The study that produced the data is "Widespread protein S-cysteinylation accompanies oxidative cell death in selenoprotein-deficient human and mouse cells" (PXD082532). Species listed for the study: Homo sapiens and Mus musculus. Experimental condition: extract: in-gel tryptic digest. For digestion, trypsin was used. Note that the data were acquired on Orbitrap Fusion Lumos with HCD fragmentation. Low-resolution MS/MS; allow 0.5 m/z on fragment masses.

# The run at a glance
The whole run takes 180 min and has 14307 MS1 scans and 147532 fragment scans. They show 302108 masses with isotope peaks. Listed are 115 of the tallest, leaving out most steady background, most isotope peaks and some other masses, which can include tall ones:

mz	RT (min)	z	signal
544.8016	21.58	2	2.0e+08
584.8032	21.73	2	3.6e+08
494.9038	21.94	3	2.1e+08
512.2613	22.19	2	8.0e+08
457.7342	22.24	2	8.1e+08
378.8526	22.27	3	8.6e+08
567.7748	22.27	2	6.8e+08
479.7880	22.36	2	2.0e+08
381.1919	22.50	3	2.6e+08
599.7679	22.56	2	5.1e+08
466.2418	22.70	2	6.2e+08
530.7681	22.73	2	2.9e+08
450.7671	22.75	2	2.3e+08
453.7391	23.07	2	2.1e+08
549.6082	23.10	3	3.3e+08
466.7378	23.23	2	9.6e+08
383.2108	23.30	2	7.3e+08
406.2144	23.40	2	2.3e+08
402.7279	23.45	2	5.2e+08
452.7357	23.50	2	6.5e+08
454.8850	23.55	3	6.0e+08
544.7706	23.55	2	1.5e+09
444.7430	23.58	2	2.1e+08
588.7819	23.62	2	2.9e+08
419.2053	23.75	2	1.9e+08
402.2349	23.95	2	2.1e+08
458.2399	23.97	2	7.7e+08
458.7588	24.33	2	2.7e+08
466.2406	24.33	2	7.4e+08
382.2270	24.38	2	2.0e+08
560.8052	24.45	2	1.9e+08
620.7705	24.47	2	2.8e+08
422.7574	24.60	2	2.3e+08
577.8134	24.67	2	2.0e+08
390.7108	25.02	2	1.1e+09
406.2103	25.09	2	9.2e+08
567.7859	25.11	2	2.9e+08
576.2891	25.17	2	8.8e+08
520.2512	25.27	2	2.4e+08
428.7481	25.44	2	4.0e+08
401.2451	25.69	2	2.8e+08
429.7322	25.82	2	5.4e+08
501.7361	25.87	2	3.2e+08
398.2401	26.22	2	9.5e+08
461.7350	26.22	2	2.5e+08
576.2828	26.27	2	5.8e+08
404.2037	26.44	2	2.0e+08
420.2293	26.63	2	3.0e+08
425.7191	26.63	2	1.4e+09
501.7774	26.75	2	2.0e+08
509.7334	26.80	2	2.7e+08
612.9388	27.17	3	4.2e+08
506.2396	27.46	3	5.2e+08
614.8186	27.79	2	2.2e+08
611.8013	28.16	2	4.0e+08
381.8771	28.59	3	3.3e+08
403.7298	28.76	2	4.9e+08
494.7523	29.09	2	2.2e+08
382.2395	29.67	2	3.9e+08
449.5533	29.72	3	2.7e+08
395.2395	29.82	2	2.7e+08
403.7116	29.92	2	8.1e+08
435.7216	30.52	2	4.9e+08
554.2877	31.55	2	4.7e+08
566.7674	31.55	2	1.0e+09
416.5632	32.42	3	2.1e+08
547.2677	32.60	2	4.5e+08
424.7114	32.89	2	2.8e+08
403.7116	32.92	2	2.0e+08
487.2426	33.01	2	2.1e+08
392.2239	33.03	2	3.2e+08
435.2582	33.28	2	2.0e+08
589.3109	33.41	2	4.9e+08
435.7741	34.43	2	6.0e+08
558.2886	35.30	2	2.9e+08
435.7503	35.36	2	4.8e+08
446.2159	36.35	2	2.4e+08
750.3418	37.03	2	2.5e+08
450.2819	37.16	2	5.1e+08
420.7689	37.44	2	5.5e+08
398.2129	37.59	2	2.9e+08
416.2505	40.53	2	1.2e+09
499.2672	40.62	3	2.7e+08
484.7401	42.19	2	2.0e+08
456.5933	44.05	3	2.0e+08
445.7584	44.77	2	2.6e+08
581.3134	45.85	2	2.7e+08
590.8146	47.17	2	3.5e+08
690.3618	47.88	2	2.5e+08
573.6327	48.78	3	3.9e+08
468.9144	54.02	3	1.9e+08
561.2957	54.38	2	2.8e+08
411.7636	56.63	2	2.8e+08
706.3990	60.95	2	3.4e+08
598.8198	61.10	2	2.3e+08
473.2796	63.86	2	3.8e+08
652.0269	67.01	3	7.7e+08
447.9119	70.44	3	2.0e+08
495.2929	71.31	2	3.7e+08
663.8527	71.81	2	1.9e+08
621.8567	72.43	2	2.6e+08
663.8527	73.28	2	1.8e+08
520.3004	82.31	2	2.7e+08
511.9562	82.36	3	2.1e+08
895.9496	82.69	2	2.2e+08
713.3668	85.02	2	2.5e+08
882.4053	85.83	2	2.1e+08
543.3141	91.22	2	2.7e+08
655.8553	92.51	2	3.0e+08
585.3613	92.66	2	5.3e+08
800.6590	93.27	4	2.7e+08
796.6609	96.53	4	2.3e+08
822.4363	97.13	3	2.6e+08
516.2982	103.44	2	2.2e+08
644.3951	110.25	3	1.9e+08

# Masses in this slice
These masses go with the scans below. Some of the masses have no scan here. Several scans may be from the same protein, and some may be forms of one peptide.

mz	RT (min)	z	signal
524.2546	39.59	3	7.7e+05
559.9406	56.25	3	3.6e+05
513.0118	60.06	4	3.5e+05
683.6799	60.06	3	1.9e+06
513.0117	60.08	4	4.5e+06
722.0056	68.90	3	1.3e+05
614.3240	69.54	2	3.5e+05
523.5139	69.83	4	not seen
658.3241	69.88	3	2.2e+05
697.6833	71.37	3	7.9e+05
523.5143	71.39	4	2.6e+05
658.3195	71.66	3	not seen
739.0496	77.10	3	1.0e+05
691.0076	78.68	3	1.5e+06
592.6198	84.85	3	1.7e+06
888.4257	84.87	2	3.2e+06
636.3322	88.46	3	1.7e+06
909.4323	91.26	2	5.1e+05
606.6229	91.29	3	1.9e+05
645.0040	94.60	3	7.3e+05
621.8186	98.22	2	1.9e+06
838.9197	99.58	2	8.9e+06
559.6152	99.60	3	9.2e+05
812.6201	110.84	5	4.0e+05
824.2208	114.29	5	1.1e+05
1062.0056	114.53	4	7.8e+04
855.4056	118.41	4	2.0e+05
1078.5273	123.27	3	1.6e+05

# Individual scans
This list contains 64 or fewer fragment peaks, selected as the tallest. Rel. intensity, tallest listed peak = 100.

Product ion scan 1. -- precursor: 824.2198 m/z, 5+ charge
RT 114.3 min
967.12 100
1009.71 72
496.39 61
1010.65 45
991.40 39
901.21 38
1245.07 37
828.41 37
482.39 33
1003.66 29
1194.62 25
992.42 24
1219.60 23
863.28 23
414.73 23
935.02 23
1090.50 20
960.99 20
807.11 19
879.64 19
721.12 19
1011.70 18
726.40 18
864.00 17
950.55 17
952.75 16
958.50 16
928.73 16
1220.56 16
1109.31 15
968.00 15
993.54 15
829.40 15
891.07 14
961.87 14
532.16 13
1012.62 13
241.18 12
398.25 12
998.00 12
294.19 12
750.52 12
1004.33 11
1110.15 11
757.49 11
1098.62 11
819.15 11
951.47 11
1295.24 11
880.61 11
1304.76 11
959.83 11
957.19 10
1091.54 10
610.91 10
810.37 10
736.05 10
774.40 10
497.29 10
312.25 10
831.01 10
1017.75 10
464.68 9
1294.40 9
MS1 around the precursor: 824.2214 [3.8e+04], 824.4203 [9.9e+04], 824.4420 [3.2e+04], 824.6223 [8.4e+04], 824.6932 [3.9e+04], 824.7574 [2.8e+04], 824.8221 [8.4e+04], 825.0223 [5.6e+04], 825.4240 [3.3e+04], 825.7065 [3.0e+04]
Ion assignments: 294.19 -> y2; 879.64 -> y7; 950.55 -> y8; 819.15 -> y14^2; 1109.31 -> y20^2; 1194.62 -> y22^2; 1245.07 -> y23^2; 1294.40 -> y24^2; 901.21 -> y25^3; 967.12 -> y27^3; 828.41 -> b7; 414.73 -> b7^2; 991.40 -> b8; 496.39 -> b8^2; 1090.50 -> b9; 1219.60 -> b10; 810.37 -> b7-H2O; 829.40 -> b7 M+1; 880.61 -> y7 M+1; 951.47 -> y8 M+1; 992.42 -> b8 M+1; 1091.54 -> b9 M+1; 1220.56 -> b10 M+1
Sequence: (+42.01)-VM(+15.99)DRPGNYVEPTIVTGLGHDASIAHTETFAPILYVFK
Estimated confidence: outside chance, 35%
From: Alpha-aminoadipic semialdehyde dehydrogenase (ALDH7A1, P49419, Homo sapiens), if the peptide is right

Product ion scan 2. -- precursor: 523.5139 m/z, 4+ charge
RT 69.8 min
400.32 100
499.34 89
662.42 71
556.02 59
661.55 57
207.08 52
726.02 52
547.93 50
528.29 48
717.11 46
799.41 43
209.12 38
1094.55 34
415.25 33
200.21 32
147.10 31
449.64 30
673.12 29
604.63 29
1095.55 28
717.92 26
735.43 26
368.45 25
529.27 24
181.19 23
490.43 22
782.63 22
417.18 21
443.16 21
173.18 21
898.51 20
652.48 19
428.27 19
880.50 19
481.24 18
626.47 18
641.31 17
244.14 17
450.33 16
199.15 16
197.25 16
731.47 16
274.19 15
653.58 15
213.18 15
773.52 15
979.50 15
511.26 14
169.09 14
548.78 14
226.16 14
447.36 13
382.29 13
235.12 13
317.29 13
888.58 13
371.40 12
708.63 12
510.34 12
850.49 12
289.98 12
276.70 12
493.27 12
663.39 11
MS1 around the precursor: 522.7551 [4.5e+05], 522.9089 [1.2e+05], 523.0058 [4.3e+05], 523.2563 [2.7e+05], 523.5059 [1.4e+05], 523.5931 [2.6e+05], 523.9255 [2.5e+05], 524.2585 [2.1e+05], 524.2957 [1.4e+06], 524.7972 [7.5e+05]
Ion assignments: 147.10 -> y1; 317.29 -> y3; 735.43 -> y6; 368.45 -> y6^2; 850.49 -> y7; 979.50 -> y8; 1094.55 -> y9; 547.93 -> y9^2; 604.63 -> y10^2; 661.55 -> y11^2; 726.02 -> y12^2; 782.63 -> y13^2; 400.32 -> b4; 528.29 -> b5; 499.34 -> b9^2; 415.25 -> y4-NH3; 652.48 -> y11-H2O^2; 773.52 -> y13-H2O^2; 382.29 -> b4-H2O; 510.34 -> b5-H2O; 511.26 -> b5-NH3; 490.43 -> y8^2 or b9-H2O^2; 641.31 -> b6 or y17^3; 1095.55 -> y9 M+1
Sequence: (+42.01)-KAGTQIENIDEDFRDGLK
Estimated confidence: probable, 85%
Not ruled out: K(+42.01)AGTQIENIDEDFRDGLK - outside chance, 5%
From: Alpha-actinin-4 (ACTN4, O43707, Homo sapiens)

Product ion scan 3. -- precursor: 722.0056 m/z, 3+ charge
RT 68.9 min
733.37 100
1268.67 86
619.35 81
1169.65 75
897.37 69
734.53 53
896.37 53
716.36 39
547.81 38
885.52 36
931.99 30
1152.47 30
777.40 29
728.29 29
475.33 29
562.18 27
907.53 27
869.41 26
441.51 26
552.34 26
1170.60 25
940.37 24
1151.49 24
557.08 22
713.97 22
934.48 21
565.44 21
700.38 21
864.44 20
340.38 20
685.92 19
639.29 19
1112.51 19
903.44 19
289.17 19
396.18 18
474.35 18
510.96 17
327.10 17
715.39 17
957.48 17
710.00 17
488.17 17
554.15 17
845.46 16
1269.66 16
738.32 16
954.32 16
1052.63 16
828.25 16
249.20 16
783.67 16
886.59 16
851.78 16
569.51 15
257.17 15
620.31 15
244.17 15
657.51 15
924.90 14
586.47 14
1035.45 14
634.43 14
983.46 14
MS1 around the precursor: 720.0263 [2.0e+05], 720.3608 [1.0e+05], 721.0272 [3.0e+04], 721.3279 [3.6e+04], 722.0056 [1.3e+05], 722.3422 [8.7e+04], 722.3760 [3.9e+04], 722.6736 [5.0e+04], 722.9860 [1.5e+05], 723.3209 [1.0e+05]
Ion assignments: 289.17 -> y3; 475.33 -> y4; 562.18 -> y5; 619.35 -> y6; 733.37 -> y7; 896.37 -> y8; 1052.63 -> y10; 777.40 -> y14^2; 940.37 -> y17^2; 869.41 -> b7; 983.46 -> b8; 1112.51 -> b9; 557.08 -> b9^2; 1169.65 -> b10; 1268.67 -> b11; 845.46 -> b15^2; 715.39 -> y7-H2O; 547.81 -> b9-H2O^2; 257.17 -> a2; 620.31 -> y6 M+1; 734.53 -> y7 M+1; 1170.60 -> b10 M+1; 1269.66 -> b11 M+1
Sequence: (+42.01)-ELGLREENEGVYNGSWGGR
Estimated confidence: favoured, 75%
From: Alpha-aminoadipic semialdehyde dehydrogenase (ALDH7A1, P49419, Homo sapiens), if the peptide is right

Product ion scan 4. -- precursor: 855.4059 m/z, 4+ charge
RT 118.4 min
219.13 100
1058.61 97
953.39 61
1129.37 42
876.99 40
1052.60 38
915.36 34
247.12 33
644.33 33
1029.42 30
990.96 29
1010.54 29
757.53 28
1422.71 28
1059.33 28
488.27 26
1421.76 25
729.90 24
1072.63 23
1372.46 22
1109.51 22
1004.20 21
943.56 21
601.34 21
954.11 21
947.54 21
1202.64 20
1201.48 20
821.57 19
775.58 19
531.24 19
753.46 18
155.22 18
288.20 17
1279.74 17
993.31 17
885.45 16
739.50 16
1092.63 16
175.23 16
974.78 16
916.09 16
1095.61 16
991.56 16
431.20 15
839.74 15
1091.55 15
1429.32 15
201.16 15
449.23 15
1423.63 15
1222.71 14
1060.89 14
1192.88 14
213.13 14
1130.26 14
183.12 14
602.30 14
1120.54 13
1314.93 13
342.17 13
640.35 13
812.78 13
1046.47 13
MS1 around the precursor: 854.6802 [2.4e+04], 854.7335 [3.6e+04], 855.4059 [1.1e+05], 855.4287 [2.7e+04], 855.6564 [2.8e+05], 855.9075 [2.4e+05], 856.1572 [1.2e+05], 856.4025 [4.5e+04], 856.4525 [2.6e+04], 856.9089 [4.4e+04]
Ion assignments: 175.23 -> y1; 288.20 -> y2; 531.24 -> y4; 644.33 -> y5; 757.53 -> y6; 943.56 -> y7; 1072.63 -> y8; 601.34 -> y9^2; 1421.76 -> y11; 775.58 -> y12^2; 1004.20 -> y16^2; 1060.89 -> y17^2; 1129.37 -> y18^2; 1314.93 -> y21^2; 876.99 -> y21^3; 1372.46 -> y22^2; 915.36 -> y22^3; 1429.32 -> y23^2; 953.39 -> y23^3; 1029.42 -> y25^3; 1058.61 -> y26^3; 1091.55 -> y27^3; 247.12 -> b2; 449.23 -> b4; 1109.51 -> b19^2; 739.50 -> y6-H2O; 431.20 -> b4-H2O; 219.13 -> a2
Sequence: M(+15.99)VSDINN(+0.98)GWQHLEQAEKGYEEWLLNEIR
Estimated confidence: probable, 85%
Not ruled out: M(+15.99)VSDIN(+0.98)NGWQHLEQAEKGYEEWLLNEIR - outside chance, 10%
From: Alpha-actinin-4 (ACTN4, O43707, Homo sapiens)

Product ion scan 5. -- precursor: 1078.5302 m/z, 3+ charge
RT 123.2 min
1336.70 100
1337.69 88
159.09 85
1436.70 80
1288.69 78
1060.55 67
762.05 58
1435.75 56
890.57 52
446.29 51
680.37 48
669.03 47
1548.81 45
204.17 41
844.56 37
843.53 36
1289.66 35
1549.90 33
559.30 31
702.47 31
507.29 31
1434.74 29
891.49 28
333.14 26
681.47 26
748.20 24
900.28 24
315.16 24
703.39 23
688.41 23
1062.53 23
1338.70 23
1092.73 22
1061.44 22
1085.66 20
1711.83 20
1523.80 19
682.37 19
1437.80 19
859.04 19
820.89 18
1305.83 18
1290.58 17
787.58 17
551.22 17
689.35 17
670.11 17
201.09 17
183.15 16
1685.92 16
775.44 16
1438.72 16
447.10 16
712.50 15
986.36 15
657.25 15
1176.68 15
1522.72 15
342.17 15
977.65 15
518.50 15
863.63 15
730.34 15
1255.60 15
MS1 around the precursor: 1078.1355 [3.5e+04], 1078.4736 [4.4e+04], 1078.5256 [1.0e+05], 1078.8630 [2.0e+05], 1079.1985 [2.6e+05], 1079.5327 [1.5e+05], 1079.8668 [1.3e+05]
Ion assignments: 204.17 -> y2; 333.14 -> y3; 446.29 -> y4; 559.30 -> y5; 688.41 -> y6; 787.58 -> y7; 1060.55 -> y10; 1288.69 -> y11; 1435.75 -> y12; 1548.81 -> y13; 1711.83 -> y14; 680.37 -> b6; 890.57 -> b8; 977.65 -> b9; 1092.73 -> b10; 1336.70 -> b12; 669.03 -> b12^2; 1522.72 -> b13; 762.05 -> b13^2; 1685.92 -> b14; 843.53 -> b14^2; 900.28 -> b15^2; 315.16 -> y3-H2O; 1062.53 -> y17-H2O^2; 159.09 -> immonium W; 447.10 -> y4 M+1; 681.47 -> b6 M+1; 891.49 -> b8 M+1; 1061.44 -> y10 M+1; 1289.66 -> y11 M+1; 1337.69 -> b12 M+1; 1549.90 -> y13 M+1
Sequence: RPVVVEPISDEDWYLFC(+125.05)GDTVEILEGK
Estimated confidence: secure, 99%
From: Large ribosomal subunit protein uL24m (MRPL24, Q96A35, Homo sapiens)

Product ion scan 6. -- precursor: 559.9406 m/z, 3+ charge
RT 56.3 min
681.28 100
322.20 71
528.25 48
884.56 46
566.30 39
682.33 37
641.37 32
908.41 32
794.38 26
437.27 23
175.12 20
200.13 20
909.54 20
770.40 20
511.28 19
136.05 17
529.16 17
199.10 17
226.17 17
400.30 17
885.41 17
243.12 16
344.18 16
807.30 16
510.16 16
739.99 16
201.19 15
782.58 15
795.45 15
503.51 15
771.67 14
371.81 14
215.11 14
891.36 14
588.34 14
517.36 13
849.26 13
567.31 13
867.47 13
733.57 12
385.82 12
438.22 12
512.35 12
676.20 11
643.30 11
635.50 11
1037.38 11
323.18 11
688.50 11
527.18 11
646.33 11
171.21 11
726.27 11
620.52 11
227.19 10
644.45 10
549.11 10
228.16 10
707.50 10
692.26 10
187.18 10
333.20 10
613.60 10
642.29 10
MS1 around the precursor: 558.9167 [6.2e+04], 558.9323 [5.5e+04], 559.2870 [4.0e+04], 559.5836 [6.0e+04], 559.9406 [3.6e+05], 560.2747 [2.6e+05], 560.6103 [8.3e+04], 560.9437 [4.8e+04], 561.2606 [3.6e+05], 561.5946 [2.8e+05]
Against scan 2, the neutral mass is about 413.23 Da lighter. Recurring here: scan 2's b4 and b5. Moved by the same mass: that scan's y6 to 322.20 (y2 here), y7 to 437.27 (y3 here), y8 to 566.30 (y4 here), y9 to 681.28 (y5 here).
Ion assignments: 175.12 -> y1; 322.20 -> y2; 437.27 -> y3; 566.30 -> y4; 681.28 -> y5; 794.38 -> y6; 908.41 -> y7; 1037.38 -> y8; 171.21 -> b1; 400.30 -> b4; 528.25 -> b5; 641.37 -> b6; 770.40 -> b7; 385.82 -> b7^2; 884.56 -> b8; 891.36 -> y7-NH3; 511.28 -> b5-NH3; 529.16 -> b5 M+1; 567.31 -> y4 M+1; 642.29 -> b6 M+1; 682.33 -> y5 M+1; 795.45 -> y6 M+1; 885.41 -> b8 M+1; 909.54 -> y7 M+1
Sequence: (+42.01)-KAGTQIENIDEDFR
Estimated confidence: probable, 85%
From: Alpha-actinin-4 (ACTN4, O43707, Homo sapiens)

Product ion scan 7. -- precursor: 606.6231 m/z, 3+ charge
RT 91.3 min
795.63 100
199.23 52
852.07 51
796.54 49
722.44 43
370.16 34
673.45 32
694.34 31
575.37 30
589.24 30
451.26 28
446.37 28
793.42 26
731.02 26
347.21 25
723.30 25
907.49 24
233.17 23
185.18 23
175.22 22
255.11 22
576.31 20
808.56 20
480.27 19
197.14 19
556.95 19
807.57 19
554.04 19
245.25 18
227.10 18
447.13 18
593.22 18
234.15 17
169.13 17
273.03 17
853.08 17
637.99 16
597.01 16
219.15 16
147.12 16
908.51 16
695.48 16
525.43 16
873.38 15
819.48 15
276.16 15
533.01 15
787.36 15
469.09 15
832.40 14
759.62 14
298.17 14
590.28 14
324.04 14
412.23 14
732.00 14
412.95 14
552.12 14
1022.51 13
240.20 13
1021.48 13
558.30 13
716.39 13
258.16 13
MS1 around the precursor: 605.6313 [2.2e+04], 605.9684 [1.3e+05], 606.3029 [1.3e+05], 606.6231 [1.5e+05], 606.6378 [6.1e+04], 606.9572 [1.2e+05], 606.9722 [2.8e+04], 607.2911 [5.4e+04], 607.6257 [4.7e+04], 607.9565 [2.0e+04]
Ion assignments: 147.12 -> y1; 276.16 -> y2; 347.21 -> y3; 446.37 -> y4; 575.37 -> y5; 722.44 -> y6; 793.42 -> y7; 907.49 -> y8; 1021.48 -> y9; 273.03 -> b2; 370.16 -> b3; 258.16 -> y2-H2O; 558.30 -> y5-NH3; 255.11 -> b2-H2O; 451.26 -> b4-H2O; 723.30 -> y6 M+1; 908.51 -> y8 M+1
Sequence: (+42.01)-DDPVTNLNNAFEVAEK
Estimated confidence: probable, 85%
From: Alpha-actinin-4 (ACTN4, O43707, Homo sapiens)

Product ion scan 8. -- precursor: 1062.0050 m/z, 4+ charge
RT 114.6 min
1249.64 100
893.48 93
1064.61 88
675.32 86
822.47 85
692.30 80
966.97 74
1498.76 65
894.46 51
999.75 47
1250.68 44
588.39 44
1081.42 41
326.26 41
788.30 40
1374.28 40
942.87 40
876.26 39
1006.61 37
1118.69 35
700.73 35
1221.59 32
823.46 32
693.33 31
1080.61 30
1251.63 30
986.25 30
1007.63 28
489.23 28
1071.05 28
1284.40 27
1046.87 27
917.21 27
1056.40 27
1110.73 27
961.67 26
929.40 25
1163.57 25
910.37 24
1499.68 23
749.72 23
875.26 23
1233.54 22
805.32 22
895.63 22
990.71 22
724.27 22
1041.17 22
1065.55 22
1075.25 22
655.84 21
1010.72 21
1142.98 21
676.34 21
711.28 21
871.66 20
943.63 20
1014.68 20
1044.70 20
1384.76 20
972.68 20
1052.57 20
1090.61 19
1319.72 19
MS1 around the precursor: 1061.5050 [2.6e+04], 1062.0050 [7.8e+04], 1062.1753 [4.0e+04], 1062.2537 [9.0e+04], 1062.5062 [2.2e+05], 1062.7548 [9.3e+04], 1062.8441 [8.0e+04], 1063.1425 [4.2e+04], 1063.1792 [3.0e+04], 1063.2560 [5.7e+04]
Ion assignments: 588.39 -> y5; 675.32 -> y6; 822.47 -> y7; 893.48 -> y8; 1006.61 -> y9; 1249.64 -> y11; 1014.68 -> y19^2; 1374.28 -> y26^2; 326.26 -> b3; 788.30 -> b7; 1163.57 -> b10; 942.87 -> b26^3; 1498.76 -> b28^2; 999.75 -> b28^3; 1080.61 -> b30^3; 1221.59 -> b22-H2O^2; 676.34 -> y6 M+1; 823.46 -> y7 M+1; 894.46 -> y8 M+1; 1007.63 -> y9 M+1; 1250.68 -> y11 M+1
Sequence: IPDLSM(+15.99)DPYDGYDPSVLSHVLEGHGDAVWGLAFSPTSQR
Estimated confidence: probable, 90%
From: Striatin-4 (STRN4, Q9NRL3, Homo sapiens)

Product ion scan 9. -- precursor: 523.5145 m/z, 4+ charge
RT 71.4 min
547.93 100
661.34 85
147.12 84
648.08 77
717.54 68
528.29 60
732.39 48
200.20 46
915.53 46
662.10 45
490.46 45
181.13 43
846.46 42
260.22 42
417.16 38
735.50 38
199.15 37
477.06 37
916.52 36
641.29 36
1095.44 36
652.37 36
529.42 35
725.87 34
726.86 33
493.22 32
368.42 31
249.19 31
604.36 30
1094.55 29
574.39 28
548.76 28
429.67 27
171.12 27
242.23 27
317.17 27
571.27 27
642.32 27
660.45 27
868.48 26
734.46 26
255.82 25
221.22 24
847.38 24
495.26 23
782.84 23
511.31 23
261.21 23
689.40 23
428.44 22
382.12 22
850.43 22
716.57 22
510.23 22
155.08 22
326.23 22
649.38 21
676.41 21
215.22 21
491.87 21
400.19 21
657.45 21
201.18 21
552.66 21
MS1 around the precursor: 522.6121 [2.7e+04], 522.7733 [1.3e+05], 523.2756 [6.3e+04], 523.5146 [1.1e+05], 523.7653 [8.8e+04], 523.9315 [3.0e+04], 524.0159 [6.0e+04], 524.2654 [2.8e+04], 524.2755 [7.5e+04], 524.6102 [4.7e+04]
The same precursor as scan 2, but 2 min later. Shared peaks include that scan's y6^2, y7, y9, y9^2, y10^2, y11^2, y12^2 and y13^2.
Ion assignments: 147.12 -> y1; 260.22 -> y2; 317.17 -> y3; 735.50 -> y6; 368.42 -> y6^2; 850.43 -> y7; 1094.55 -> y9; 547.93 -> y9^2; 604.36 -> y10^2; 661.34 -> y11^2; 725.87 -> y12^2; 782.84 -> y13^2; 846.46 -> y14^2; 171.12 -> b1; 400.19 -> b4; 528.29 -> b5; 510.23 -> b5-H2O; 511.31 -> b5-NH3; 242.23 -> b2 or y2-H2O; 490.46 -> y8^2 or b9-H2O^2; 641.29 -> b6 or y17^3
Sequence: (+42.01)-KAGTQIENIDEDFRDGLK
Estimated confidence: probable, 85%
From: Alpha-actinin-4 (ACTN4, O43707, Homo sapiens)

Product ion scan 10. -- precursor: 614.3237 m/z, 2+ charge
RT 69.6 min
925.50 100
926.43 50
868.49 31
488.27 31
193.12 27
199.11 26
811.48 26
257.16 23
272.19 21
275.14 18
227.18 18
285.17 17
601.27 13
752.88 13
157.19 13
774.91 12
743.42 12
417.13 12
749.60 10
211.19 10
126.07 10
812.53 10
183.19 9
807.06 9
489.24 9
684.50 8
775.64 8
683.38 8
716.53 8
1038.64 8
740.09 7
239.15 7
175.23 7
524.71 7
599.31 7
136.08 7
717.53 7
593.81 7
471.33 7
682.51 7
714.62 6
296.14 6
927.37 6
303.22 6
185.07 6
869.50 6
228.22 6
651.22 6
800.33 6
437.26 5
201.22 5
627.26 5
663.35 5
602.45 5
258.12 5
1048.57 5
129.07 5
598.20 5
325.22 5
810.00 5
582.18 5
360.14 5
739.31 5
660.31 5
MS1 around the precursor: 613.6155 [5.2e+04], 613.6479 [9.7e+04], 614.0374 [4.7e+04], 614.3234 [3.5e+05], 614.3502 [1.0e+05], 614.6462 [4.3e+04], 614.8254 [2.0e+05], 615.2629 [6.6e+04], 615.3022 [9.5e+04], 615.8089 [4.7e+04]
Ion assignments: 175.23 -> y1; 488.27 -> y4; 601.27 -> y5; 811.48 -> y7; 868.49 -> y8; 925.50 -> y9; 1038.64 -> y10; 303.22 -> b2; 360.14 -> b3; 417.13 -> b4; 627.26 -> b6; 157.19 -> y1-H2O; 285.17 -> b2-H2O; 275.14 -> a2; 599.31 -> a6; 489.24 -> y4 M+1; 602.45 -> y5 M+1; 812.53 -> y7 M+1; 869.50 -> y8 M+1; 926.43 -> y9 M+1
Sequence: (+42.01)-M(+15.99)IGGPILPSER
Estimated confidence: probable, 85%
From: Alpha-aminoadipic semialdehyde dehydrogenase (ALDH7A1, P49419, Homo sapiens)

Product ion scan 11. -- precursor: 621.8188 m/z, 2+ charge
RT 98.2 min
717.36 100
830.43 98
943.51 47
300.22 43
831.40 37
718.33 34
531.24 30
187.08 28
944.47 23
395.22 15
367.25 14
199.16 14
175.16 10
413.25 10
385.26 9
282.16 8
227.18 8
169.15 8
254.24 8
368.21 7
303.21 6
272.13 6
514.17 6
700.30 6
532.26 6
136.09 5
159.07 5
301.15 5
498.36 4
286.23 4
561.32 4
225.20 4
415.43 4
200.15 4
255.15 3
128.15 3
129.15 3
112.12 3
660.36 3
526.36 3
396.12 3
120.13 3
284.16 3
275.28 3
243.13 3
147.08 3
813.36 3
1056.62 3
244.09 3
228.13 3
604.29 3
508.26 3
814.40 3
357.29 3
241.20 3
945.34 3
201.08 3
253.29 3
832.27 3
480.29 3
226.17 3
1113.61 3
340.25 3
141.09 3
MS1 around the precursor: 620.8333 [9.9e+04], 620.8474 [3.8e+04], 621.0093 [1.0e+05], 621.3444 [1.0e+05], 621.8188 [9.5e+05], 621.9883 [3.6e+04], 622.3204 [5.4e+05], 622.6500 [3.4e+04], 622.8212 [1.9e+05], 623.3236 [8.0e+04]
Ion assignments: 175.16 -> y1; 303.21 -> y2; 531.24 -> y3; 717.36 -> y4; 830.43 -> y5; 943.51 -> y6; 1056.62 -> y7; 1113.61 -> y8; 187.08 -> b2; 300.22 -> b3; 413.25 -> b4; 526.36 -> b5; 286.23 -> y2-NH3; 514.17 -> y3-NH3; 700.30 -> y4-NH3; 813.36 -> y5-NH3; 169.15 -> b2-H2O; 282.16 -> b3-H2O; 395.22 -> b4-H2O; 508.26 -> b5-H2O; 272.13 -> a3; 385.26 -> a4; 498.36 -> a5; 396.12 -> b4-H2O M+1; 532.26 -> y3 M+1; 718.33 -> y4 M+1; 831.40 -> y5 M+1; 944.47 -> y6 M+1
Sequence: EGLLLWC(+125.05)QR
Estimated confidence: secure, 99%
From: Alpha-actinin-4 (ACTN4, O43707, Homo sapiens) (or a close relative)

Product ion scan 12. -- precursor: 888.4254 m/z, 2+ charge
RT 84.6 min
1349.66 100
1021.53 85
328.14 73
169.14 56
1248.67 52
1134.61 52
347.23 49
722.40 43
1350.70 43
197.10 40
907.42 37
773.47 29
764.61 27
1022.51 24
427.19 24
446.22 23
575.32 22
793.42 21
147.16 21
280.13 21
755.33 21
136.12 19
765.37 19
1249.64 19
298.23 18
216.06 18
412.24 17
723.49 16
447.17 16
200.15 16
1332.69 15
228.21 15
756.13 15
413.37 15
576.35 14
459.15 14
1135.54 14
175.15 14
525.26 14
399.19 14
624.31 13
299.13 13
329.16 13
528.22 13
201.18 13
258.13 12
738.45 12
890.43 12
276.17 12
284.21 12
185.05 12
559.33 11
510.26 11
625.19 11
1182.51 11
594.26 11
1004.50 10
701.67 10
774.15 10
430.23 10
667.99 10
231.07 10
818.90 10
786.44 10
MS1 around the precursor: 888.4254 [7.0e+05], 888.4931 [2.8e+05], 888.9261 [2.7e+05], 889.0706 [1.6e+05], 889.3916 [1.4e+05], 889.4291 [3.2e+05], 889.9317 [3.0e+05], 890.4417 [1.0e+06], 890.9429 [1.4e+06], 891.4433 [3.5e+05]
Compared with scan 7, the neutral mass is about 42.01 Da lighter. Recurring here: scan 7's y2, y3, y4, y5, y6, y7, y8 and y9. Shifted by that mass: that scan's b2 to 231.07, b3 to 328.14.
Ion assignments: 147.16 -> y1; 276.17 -> y2; 347.23 -> y3; 446.22 -> y4; 575.32 -> y5; 722.40 -> y6; 793.42 -> y7; 907.42 -> y8; 1021.53 -> y9; 1134.61 -> y10; 1248.67 -> y11; 1349.66 -> y12; 773.47 -> y14^2; 231.07 -> b2; 328.14 -> b3; 427.19 -> b4; 528.22 -> b5; 755.33 -> b7; 258.13 -> y2-H2O; 890.43 -> y8-NH3; 1004.50 -> y9-NH3; 1332.69 -> y12-NH3; 510.26 -> b5-H2O; 624.31 -> b6-H2O; 399.19 -> a4; 723.49 -> y6 M+1; 1022.51 -> y9 M+1; 1135.54 -> y10 M+1; 1249.64 -> y11 M+1; 1350.70 -> y12 M+1
Sequence: DDPVTNLNNAFEVAEK
Estimated confidence: secure, 99%
From: Alpha-actinin-4 (ACTN4, O43707, Homo sapiens)

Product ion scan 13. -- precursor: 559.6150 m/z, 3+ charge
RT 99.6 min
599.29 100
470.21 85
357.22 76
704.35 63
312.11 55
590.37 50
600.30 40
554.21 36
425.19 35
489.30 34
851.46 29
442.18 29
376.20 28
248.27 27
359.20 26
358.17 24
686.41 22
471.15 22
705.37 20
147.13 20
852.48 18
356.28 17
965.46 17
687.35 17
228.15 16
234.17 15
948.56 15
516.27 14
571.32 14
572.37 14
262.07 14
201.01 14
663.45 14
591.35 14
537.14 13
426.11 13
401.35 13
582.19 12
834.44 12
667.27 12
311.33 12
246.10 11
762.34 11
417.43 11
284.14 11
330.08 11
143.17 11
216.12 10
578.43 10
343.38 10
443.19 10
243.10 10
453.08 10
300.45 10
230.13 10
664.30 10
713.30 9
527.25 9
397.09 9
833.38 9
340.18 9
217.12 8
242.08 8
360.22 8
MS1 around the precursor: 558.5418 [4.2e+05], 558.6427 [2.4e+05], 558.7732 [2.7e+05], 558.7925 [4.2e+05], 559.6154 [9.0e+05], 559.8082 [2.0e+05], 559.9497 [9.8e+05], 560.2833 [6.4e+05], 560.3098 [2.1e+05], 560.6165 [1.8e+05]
Ion assignments: 147.13 -> y1; 248.27 -> y2; 376.20 -> y3; 489.30 -> y4; 590.37 -> y5; 704.35 -> y6; 851.46 -> y7; 965.46 -> y8; 357.22 -> b2; 470.21 -> b3; 599.29 -> b4; 230.13 -> y2-H2O; 359.20 -> y3-NH3; 834.44 -> y7-NH3; 582.19 -> b4-NH3; 442.18 -> a3; 360.22 -> y3-NH3 M+1; 471.15 -> b3 M+1; 591.35 -> y5 M+1; 600.30 -> b4 M+1; 705.37 -> y6 M+1; 852.48 -> y7 M+1
Sequence: C(+125.05)QLEINFNTLQTK
Estimated confidence: secure, 99%
From: Alpha-actinin-4 (ACTN4, O43707, Homo sapiens) (or a close relative)

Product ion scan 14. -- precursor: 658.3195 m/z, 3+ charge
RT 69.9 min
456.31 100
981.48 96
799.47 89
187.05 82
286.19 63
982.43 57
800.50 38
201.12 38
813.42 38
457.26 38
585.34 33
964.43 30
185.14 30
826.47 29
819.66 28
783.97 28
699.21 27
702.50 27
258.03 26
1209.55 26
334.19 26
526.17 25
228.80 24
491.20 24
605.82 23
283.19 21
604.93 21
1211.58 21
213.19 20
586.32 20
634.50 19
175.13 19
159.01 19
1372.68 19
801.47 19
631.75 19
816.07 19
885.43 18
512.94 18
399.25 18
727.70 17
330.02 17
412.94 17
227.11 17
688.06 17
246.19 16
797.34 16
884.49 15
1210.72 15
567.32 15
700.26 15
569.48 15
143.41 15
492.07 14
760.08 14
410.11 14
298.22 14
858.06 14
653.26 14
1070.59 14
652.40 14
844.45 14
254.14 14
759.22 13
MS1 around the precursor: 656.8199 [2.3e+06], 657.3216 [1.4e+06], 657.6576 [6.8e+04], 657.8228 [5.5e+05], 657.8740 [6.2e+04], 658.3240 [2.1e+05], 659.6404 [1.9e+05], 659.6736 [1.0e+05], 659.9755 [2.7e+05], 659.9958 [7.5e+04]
Ion assignments: 175.13 -> y1; 246.19 -> y2; 456.31 -> y4; 228.80 -> y4^2; 585.34 -> y5; 813.42 -> y7; 884.49 -> y8; 981.48 -> y9; 491.20 -> y9^2; 1209.55 -> y10; 1372.68 -> y11; 844.45 -> y14^2; 187.05 -> b2; 286.19 -> b3; 399.25 -> b4; 759.22 -> b13^2; 567.32 -> y5-H2O; 159.01 -> a2; 652.40 -> prec-H2O^3; 457.26 -> y4 M+1; 982.43 -> y9 M+1; 1210.72 -> y10 M+1
Sequence: GEVITTYC(+125.05)PANNEPIAR
Estimated confidence: secure, 99%
From: Alpha-aminoadipic semialdehyde dehydrogenase (ALDH7A1, P49419, Homo sapiens)

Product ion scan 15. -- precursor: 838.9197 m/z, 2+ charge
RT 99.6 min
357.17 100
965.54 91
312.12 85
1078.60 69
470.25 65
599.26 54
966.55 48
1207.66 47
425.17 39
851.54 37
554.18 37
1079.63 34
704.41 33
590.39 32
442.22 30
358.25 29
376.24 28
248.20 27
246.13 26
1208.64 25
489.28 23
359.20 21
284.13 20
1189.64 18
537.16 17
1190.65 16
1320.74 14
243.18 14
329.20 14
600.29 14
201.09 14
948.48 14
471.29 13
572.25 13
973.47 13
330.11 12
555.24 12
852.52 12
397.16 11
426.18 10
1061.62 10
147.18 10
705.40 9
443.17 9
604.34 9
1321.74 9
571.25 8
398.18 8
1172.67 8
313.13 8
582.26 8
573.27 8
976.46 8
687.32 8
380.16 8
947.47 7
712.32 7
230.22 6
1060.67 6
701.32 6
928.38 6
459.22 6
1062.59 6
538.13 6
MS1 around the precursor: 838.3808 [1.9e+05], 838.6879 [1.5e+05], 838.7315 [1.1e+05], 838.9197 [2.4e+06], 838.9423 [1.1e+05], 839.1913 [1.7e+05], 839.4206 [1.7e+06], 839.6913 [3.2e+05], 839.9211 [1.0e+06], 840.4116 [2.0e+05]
Same neutral mass as scan 13, in a different charge state and at about the same time. Recurring here: that scan's y1, y2, y3, y4, y5, y6, y7 and y8.
Ion assignments: 147.18 -> y1; 248.20 -> y2; 376.24 -> y3; 489.28 -> y4; 590.39 -> y5; 704.41 -> y6; 851.54 -> y7; 965.54 -> y8; 1078.60 -> y9; 1207.66 -> y10; 604.34 -> y10^2; 1320.74 -> y11; 357.17 -> b2; 470.25 -> b3; 599.26 -> b4; 712.32 -> b5; 973.47 -> b7; 230.22 -> y2-H2O; 687.32 -> y6-NH3; 947.47 -> y8-H2O; 948.48 -> y8-NH3; 1060.67 -> y9-H2O; 1061.62 -> y9-NH3; 1189.64 -> y10-H2O; 582.26 -> b4-NH3; 201.09 -> a1; 329.20 -> a2; 442.22 -> a3; 571.25 -> a4; 600.29 -> b4 M+1; 705.40 -> y6 M+1; 852.52 -> y7 M+1; 966.55 -> y8 M+1; 1062.59 -> y9-NH3 M+1; 1079.63 -> y9 M+1; 1208.64 -> y10 M+1; 1321.74 -> y11 M+1
Sequence: C(+125.05)QLEINFNTLQTK
Estimated confidence: secure, 99%
From: Alpha-actinin-4 (ACTN4, O43707, Homo sapiens) (or a close relative)

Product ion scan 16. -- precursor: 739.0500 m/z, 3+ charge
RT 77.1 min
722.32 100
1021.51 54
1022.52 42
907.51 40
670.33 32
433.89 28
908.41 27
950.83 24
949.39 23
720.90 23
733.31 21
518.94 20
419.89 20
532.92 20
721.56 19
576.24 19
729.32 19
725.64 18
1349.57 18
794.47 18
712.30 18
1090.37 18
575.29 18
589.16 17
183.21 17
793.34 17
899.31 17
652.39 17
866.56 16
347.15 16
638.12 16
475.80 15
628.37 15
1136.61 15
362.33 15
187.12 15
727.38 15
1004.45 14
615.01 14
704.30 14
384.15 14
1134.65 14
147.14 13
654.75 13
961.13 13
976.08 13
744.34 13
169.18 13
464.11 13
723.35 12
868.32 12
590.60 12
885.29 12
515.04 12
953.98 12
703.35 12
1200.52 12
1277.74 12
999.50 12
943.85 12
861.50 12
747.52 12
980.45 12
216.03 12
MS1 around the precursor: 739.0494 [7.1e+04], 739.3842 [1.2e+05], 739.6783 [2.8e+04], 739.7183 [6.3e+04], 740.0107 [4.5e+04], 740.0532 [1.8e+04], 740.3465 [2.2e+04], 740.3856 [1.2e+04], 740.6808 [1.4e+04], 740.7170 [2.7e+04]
Against scan 7, this peptide measures about 397.28 Da heavier. Recurring here: that scan's y1, y3, y5, y6, y7, y8 and y9. Shifted by that mass: that scan's b2 to 670.33 (b5 here).
Ion assignments: 147.14 -> y1; 347.15 -> y3; 575.29 -> y5; 722.32 -> y6; 793.34 -> y7; 907.51 -> y8; 1021.51 -> y9; 1134.65 -> y10; 1349.57 -> y12; 670.33 -> b5; 384.15 -> b6^2; 866.56 -> b7; 433.89 -> b7^2; 654.75 -> b11^2; 747.52 -> b13^2; 885.29 -> b15^2; 704.30 -> y6-H2O; 1004.45 -> y9-NH3; 652.39 -> b5-H2O; 733.31 -> prec-H2O^3; 723.35 -> y6 M+1; 908.41 -> y8 M+1; 1022.52 -> y9 M+1
Sequence: (+42.01)-LRKDDPVTNLNNAFEVAEK
Estimated confidence: favoured, 75%
Not ruled out: LRK(+42.01)DDPVTNLNNAFEVAEK - outside chance, 15%
From: Alpha-actinin-4 (ACTN4, O43707, Homo sapiens)

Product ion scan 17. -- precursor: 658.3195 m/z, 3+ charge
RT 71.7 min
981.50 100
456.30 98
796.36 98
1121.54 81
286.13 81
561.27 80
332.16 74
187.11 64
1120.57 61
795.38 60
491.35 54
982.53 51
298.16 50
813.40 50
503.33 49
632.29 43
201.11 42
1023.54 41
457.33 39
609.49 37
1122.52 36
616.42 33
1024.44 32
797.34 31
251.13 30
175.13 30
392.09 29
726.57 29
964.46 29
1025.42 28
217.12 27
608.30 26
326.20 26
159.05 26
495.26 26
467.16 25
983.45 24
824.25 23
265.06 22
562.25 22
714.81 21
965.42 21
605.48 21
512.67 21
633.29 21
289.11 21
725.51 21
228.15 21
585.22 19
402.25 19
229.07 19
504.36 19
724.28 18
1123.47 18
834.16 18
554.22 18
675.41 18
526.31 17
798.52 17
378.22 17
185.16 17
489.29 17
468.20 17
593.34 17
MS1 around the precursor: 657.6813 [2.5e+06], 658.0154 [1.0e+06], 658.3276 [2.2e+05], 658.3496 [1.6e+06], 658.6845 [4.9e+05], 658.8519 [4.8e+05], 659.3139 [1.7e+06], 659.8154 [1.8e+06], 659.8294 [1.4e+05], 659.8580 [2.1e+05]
The same precursor as scan 14, but 2 min later. Shared peaks include that scan's b2, b3, y1, y4, y5, y7, y9 and y9^2.
Ion assignments: 175.13 -> y1; 456.30 -> y4; 585.22 -> y5; 813.40 -> y7; 981.50 -> y9; 491.35 -> y9^2; 605.48 -> y10^2; 187.11 -> b2; 286.13 -> b3; 228.15 -> y2-H2O; 159.05 -> a2; 964.46 -> y9-NH3 or a8; 457.33 -> y4 M+1; 982.53 -> y9 M+1
Sequence: GEVITTYC(+125.05)PANNEPIAR
Estimated confidence: secure, 99%
From: Alpha-aminoadipic semialdehyde dehydrogenase (ALDH7A1, P49419, Homo sapiens)

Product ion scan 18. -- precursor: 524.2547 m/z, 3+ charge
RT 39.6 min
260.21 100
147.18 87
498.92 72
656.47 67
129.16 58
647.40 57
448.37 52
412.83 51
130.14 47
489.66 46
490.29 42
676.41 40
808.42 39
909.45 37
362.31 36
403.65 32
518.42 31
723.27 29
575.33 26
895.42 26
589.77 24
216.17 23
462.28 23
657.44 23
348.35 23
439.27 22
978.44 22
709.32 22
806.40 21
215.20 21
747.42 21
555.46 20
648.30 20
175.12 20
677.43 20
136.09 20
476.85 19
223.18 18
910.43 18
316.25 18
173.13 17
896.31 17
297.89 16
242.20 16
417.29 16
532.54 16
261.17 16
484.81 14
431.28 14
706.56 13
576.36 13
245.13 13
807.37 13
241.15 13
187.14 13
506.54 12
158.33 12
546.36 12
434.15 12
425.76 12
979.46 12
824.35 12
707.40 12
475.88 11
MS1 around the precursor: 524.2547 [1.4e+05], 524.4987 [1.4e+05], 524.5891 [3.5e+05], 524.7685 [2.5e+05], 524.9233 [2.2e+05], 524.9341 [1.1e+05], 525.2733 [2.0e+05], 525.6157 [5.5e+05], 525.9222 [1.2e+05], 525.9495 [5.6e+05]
Ion assignments: none made
Sequence: unknown

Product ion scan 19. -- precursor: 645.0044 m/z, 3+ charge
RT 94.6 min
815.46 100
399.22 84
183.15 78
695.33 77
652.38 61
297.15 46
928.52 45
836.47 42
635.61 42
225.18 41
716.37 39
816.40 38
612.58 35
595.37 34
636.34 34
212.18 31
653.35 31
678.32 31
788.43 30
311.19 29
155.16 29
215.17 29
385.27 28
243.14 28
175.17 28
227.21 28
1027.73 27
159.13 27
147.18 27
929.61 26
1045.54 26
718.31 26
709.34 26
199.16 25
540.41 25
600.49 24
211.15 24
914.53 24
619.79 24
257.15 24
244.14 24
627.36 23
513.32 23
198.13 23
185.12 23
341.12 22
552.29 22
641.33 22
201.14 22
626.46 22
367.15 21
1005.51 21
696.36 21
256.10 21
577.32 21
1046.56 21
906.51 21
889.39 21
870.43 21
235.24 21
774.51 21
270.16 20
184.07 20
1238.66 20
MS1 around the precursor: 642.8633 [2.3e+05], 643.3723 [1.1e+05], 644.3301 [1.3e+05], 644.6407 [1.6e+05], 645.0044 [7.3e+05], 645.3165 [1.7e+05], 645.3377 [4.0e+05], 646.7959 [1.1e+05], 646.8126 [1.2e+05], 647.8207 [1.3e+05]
Ion assignments: 147.18 -> y1; 385.27 -> y3; 595.37 -> y5; 652.38 -> y6; 815.46 -> y7; 928.52 -> y8; 1027.73 -> y9; 1238.66 -> y11; 619.79 -> y11^2; 183.15 -> b2; 297.15 -> b3; 695.33 -> b6; 906.51 -> b8; 1005.51 -> b9; 641.33 -> b11^2; 718.31 -> b13^2; 577.32 -> y5-H2O; 678.32 -> b6-NH3; 889.39 -> b8-NH3; 709.34 -> b13-H2O^2; 155.16 -> a2; 552.29 -> a5; 159.13 -> immonium W; 653.35 -> y6 M+1; 696.36 -> b6 M+1; 816.40 -> y7 M+1; 929.61 -> y8 M+1
Sequence: (+26.02)-VGNPWDPNVLYGPLHTK
Estimated confidence: probable, 85%
From: Alpha-aminoadipic semialdehyde dehydrogenase (ALDH7A1, P49419, Homo sapiens)

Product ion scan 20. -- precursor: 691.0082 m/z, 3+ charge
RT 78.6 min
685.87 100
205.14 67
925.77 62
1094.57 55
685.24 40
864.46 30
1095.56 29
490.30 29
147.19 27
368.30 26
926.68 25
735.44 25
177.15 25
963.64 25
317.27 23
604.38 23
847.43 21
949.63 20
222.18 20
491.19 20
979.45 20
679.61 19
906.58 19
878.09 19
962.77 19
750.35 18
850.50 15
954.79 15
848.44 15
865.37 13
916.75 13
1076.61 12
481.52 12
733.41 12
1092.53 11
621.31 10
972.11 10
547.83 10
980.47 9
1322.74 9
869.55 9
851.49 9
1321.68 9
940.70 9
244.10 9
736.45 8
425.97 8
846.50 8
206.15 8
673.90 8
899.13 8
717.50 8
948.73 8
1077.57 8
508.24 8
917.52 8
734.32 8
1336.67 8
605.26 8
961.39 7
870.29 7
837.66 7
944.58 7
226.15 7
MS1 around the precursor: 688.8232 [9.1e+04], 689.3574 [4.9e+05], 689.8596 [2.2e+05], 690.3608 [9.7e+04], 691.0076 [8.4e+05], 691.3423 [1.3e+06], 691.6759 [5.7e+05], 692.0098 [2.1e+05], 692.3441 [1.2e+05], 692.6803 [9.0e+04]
Ion assignments: none made
Sequence: unidentified

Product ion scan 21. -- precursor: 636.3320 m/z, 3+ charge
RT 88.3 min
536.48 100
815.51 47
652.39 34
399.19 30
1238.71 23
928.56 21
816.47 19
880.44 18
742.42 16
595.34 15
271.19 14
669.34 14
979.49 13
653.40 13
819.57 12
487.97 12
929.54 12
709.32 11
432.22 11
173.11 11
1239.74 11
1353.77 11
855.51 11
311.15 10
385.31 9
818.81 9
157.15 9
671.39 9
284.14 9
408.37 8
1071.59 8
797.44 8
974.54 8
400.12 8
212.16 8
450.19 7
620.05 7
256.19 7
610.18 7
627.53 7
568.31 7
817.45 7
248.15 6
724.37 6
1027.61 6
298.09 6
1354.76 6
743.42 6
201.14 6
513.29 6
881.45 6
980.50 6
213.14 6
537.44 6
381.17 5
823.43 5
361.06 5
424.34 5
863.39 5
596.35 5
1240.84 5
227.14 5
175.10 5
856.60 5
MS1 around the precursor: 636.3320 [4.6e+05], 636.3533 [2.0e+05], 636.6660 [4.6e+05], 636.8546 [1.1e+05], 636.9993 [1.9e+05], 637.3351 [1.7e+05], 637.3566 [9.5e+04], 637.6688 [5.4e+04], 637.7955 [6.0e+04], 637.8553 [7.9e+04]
Relative to scan 19, the neutral mass is about 26.02 Da lighter. The peaks in common include that scan's y3, y5, y6, y7, y8, y9, y11 and y11^2. Shifted by that mass: that scan's b2 to 157.15, b3 to 271.19, b6 to 669.34, b8 to 880.44, b9 to 979.49.
Ion assignments: 248.15 -> y2; 385.31 -> y3; 595.34 -> y5; 652.39 -> y6; 815.51 -> y7; 408.37 -> y7^2; 928.56 -> y8; 1027.61 -> y9; 1238.71 -> y11; 620.05 -> y11^2; 1353.77 -> y12; 818.81 -> y14^2; 157.15 -> b2; 271.19 -> b3; 669.34 -> b6; 880.44 -> b8; 979.49 -> b9; 797.44 -> y7-H2O; 863.39 -> b8-NH3; 596.35 -> y5 M+1; 653.40 -> y6 M+1; 816.47 -> y7 M+1; 881.45 -> b8 M+1; 929.54 -> y8 M+1; 980.50 -> b9 M+1; 1239.74 -> y11 M+1; 1354.76 -> y12 M+1
Sequence: VGNPWDPNVLYGPLHTK
Estimated confidence: secure, 99%
From: Alpha-aminoadipic semialdehyde dehydrogenase (ALDH7A1, P49419, Homo sapiens)

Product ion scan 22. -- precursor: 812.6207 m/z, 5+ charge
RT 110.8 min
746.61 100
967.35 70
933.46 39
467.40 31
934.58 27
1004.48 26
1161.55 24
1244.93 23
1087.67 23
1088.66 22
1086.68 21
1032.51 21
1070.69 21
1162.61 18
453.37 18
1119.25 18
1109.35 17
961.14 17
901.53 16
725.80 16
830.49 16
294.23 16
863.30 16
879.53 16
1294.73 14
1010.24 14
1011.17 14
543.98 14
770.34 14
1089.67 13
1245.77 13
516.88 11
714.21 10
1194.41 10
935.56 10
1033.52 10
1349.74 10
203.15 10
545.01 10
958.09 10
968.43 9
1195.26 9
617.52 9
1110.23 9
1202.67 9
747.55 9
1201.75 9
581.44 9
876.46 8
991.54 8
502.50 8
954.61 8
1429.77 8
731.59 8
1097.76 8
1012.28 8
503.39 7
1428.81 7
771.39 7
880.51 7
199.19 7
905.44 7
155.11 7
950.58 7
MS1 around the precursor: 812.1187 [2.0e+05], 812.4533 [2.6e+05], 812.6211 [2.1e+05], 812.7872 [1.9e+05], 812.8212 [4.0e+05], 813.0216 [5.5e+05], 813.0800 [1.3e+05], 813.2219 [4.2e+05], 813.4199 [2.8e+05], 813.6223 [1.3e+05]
Ion assignments: 294.23 -> y2; 879.53 -> y7; 1097.76 -> y9; 1428.81 -> y12; 1109.35 -> y20^2; 1194.41 -> y22^2; 1244.93 -> y23^2; 830.49 -> y23^3; 863.30 -> y24^3; 770.34 -> b7; 933.46 -> b8; 467.40 -> b8^2; 1032.51 -> b9; 516.88 -> b9^2; 1161.55 -> b10; 581.44 -> b10^2; 203.15 -> a2; 905.44 -> a8; 1010.24 -> b19-H2O^2 or y28^3; 771.39 -> b7 M+1; 880.51 -> y7 M+1; 934.58 -> b8 M+1; 1033.52 -> b9 M+1; 1162.61 -> b10 M+1; 1429.77 -> y12 M+1
Sequence: VMDRPGNYVEPTIVTGLGHDASIAHTETFAPILYVFK
Estimated confidence: probable, 90%
From: Alpha-aminoadipic semialdehyde dehydrogenase (ALDH7A1, P49419, Homo sapiens)

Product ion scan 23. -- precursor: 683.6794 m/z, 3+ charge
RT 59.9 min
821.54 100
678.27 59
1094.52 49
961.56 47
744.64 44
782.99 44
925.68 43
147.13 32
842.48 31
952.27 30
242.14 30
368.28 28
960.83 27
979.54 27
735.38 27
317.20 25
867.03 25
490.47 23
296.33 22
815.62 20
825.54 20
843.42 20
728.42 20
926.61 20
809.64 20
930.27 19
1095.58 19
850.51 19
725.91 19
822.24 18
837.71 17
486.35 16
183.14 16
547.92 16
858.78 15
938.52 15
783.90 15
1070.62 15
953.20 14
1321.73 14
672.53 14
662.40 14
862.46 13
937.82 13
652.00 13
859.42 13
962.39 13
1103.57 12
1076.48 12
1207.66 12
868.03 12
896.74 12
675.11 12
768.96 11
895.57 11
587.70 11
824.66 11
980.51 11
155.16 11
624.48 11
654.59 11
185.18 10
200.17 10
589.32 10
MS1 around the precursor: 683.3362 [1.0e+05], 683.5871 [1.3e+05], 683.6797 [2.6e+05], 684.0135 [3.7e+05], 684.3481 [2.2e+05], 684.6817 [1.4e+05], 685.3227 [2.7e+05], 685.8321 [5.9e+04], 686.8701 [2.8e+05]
Against scan 2, the neutral mass is about 42.01 Da lighter. Recurring here: scan 2's y3, y6, y6^2, y7, y8, y9, y9^2 and y12^2. Shifted by that mass: scan 2's b5 to 486.35.
Ion assignments: 147.13 -> y1; 317.20 -> y3; 735.38 -> y6; 368.28 -> y6^2; 850.51 -> y7; 979.54 -> y8; 490.47 -> y8^2; 1094.52 -> y9; 547.92 -> y9^2; 1207.66 -> y10; 1321.73 -> y11; 725.91 -> y12^2; 925.68 -> y16^2; 200.17 -> b2; 486.35 -> b5; 728.42 -> b7; 842.48 -> b8; 1070.62 -> b10; 809.64 -> b14^2; 867.03 -> b15^2; 895.57 -> b16^2; 952.27 -> b17^2; 1076.48 -> y9-H2O; 183.14 -> b2-NH3; 938.52 -> b9-NH3; 843.42 -> b8 M+1; 980.51 -> y8 M+1; 1095.58 -> y9 M+1
Sequence: KAGTQIENIDEDFRDGLK
Estimated confidence: secure, 99%
From: Alpha-actinin-4 (ACTN4, O43707, Homo sapiens)

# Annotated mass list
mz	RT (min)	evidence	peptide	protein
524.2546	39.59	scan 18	unlabelled	-
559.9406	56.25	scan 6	(+42.01)-KAGTQIENIDEDFR	ACTN4
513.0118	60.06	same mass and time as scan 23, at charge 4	KAGTQIENIDEDFRDGLK	ACTN4
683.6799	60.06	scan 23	KAGTQIENIDEDFRDGLK	ACTN4
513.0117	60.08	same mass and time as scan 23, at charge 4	KAGTQIENIDEDFRDGLK	ACTN4
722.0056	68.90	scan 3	(+42.01)-ELGLREENEGVYNGSWGGR (uncertain)	ALDH7A1, if the peptide is right
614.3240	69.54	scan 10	(+42.01)-M(+15.99)IGGPILPSER	ALDH7A1
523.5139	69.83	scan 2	(+42.01)-KAGTQIENIDEDFRDGLK (site uncertain)	ACTN4
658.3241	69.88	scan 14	GEVITTYC(+125.05)PANNEPIAR	ALDH7A1
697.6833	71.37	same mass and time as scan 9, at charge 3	(+42.01)-KAGTQIENIDEDFRDGLK	ACTN4
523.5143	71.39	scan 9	(+42.01)-KAGTQIENIDEDFRDGLK	ACTN4
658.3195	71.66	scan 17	GEVITTYC(+125.05)PANNEPIAR	ALDH7A1
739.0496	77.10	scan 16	(+42.01)-LRKDDPVTNLNNAFEVAEK (site uncertain)	ACTN4
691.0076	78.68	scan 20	unlabelled	-
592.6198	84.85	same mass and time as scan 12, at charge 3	DDPVTNLNNAFEVAEK	ACTN4
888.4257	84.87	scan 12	DDPVTNLNNAFEVAEK	ACTN4
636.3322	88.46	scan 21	VGNPWDPNVLYGPLHTK	ALDH7A1
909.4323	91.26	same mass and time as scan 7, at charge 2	(+42.01)-DDPVTNLNNAFEVAEK	ACTN4
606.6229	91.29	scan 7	(+42.01)-DDPVTNLNNAFEVAEK	ACTN4
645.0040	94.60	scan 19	(+26.02)-VGNPWDPNVLYGPLHTK	ALDH7A1
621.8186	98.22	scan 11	EGLLLWC(+125.05)QR	ACTN4 (or a close relative)
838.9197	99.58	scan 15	C(+125.05)QLEINFNTLQTK	ACTN4 (or a close relative)
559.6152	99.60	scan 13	C(+125.05)QLEINFNTLQTK	ACTN4 (or a close relative)
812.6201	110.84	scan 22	VMDRPGNYVEPTIVTGLGHDASIAHTETFAPILYVFK	ALDH7A1
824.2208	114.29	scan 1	(+42.01)-VM(+15.99)DRPGNYVEPTIVTGLGHDASIAHTETFAPILYVFK (only a guess)	ALDH7A1, if the peptide is right
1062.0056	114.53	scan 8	IPDLSM(+15.99)DPYDGYDPSVLSHVLEGHGDAVWGLAFSPTSQR	STRN4
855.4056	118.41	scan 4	M(+15.99)VSDINN(+0.98)GWQHLEQAEKGYEEWLLNEIR (site uncertain)	ACTN4
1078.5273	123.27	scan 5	RPVVVEPISDEDWYLFC(+125.05)GDTVEILEGK	MRPL24

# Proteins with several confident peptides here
- Scans 2, 4, 6, 7, 9, 11, 12, 13, 15, 16 and 23: 7 peptides of Alpha-actinin-4 (ACTN4, O43707, Homo sapiens). These scans cover residues 66-83, 167-175, 215-233, 351-363 and 379-406 of its 911 residues. 2 of the peptides could also come from a close relative.
- Scans 10, 14, 17, 19, 21 and 22: 4 peptides of Alpha-aminoadipic semialdehyde dehydrogenase (ALDH7A1, P49419, Homo sapiens). These scans cover residues 63-79, 163-173, 359-375 and 401-437 of its 539 residues. Scans 1 and 3 may belong here too.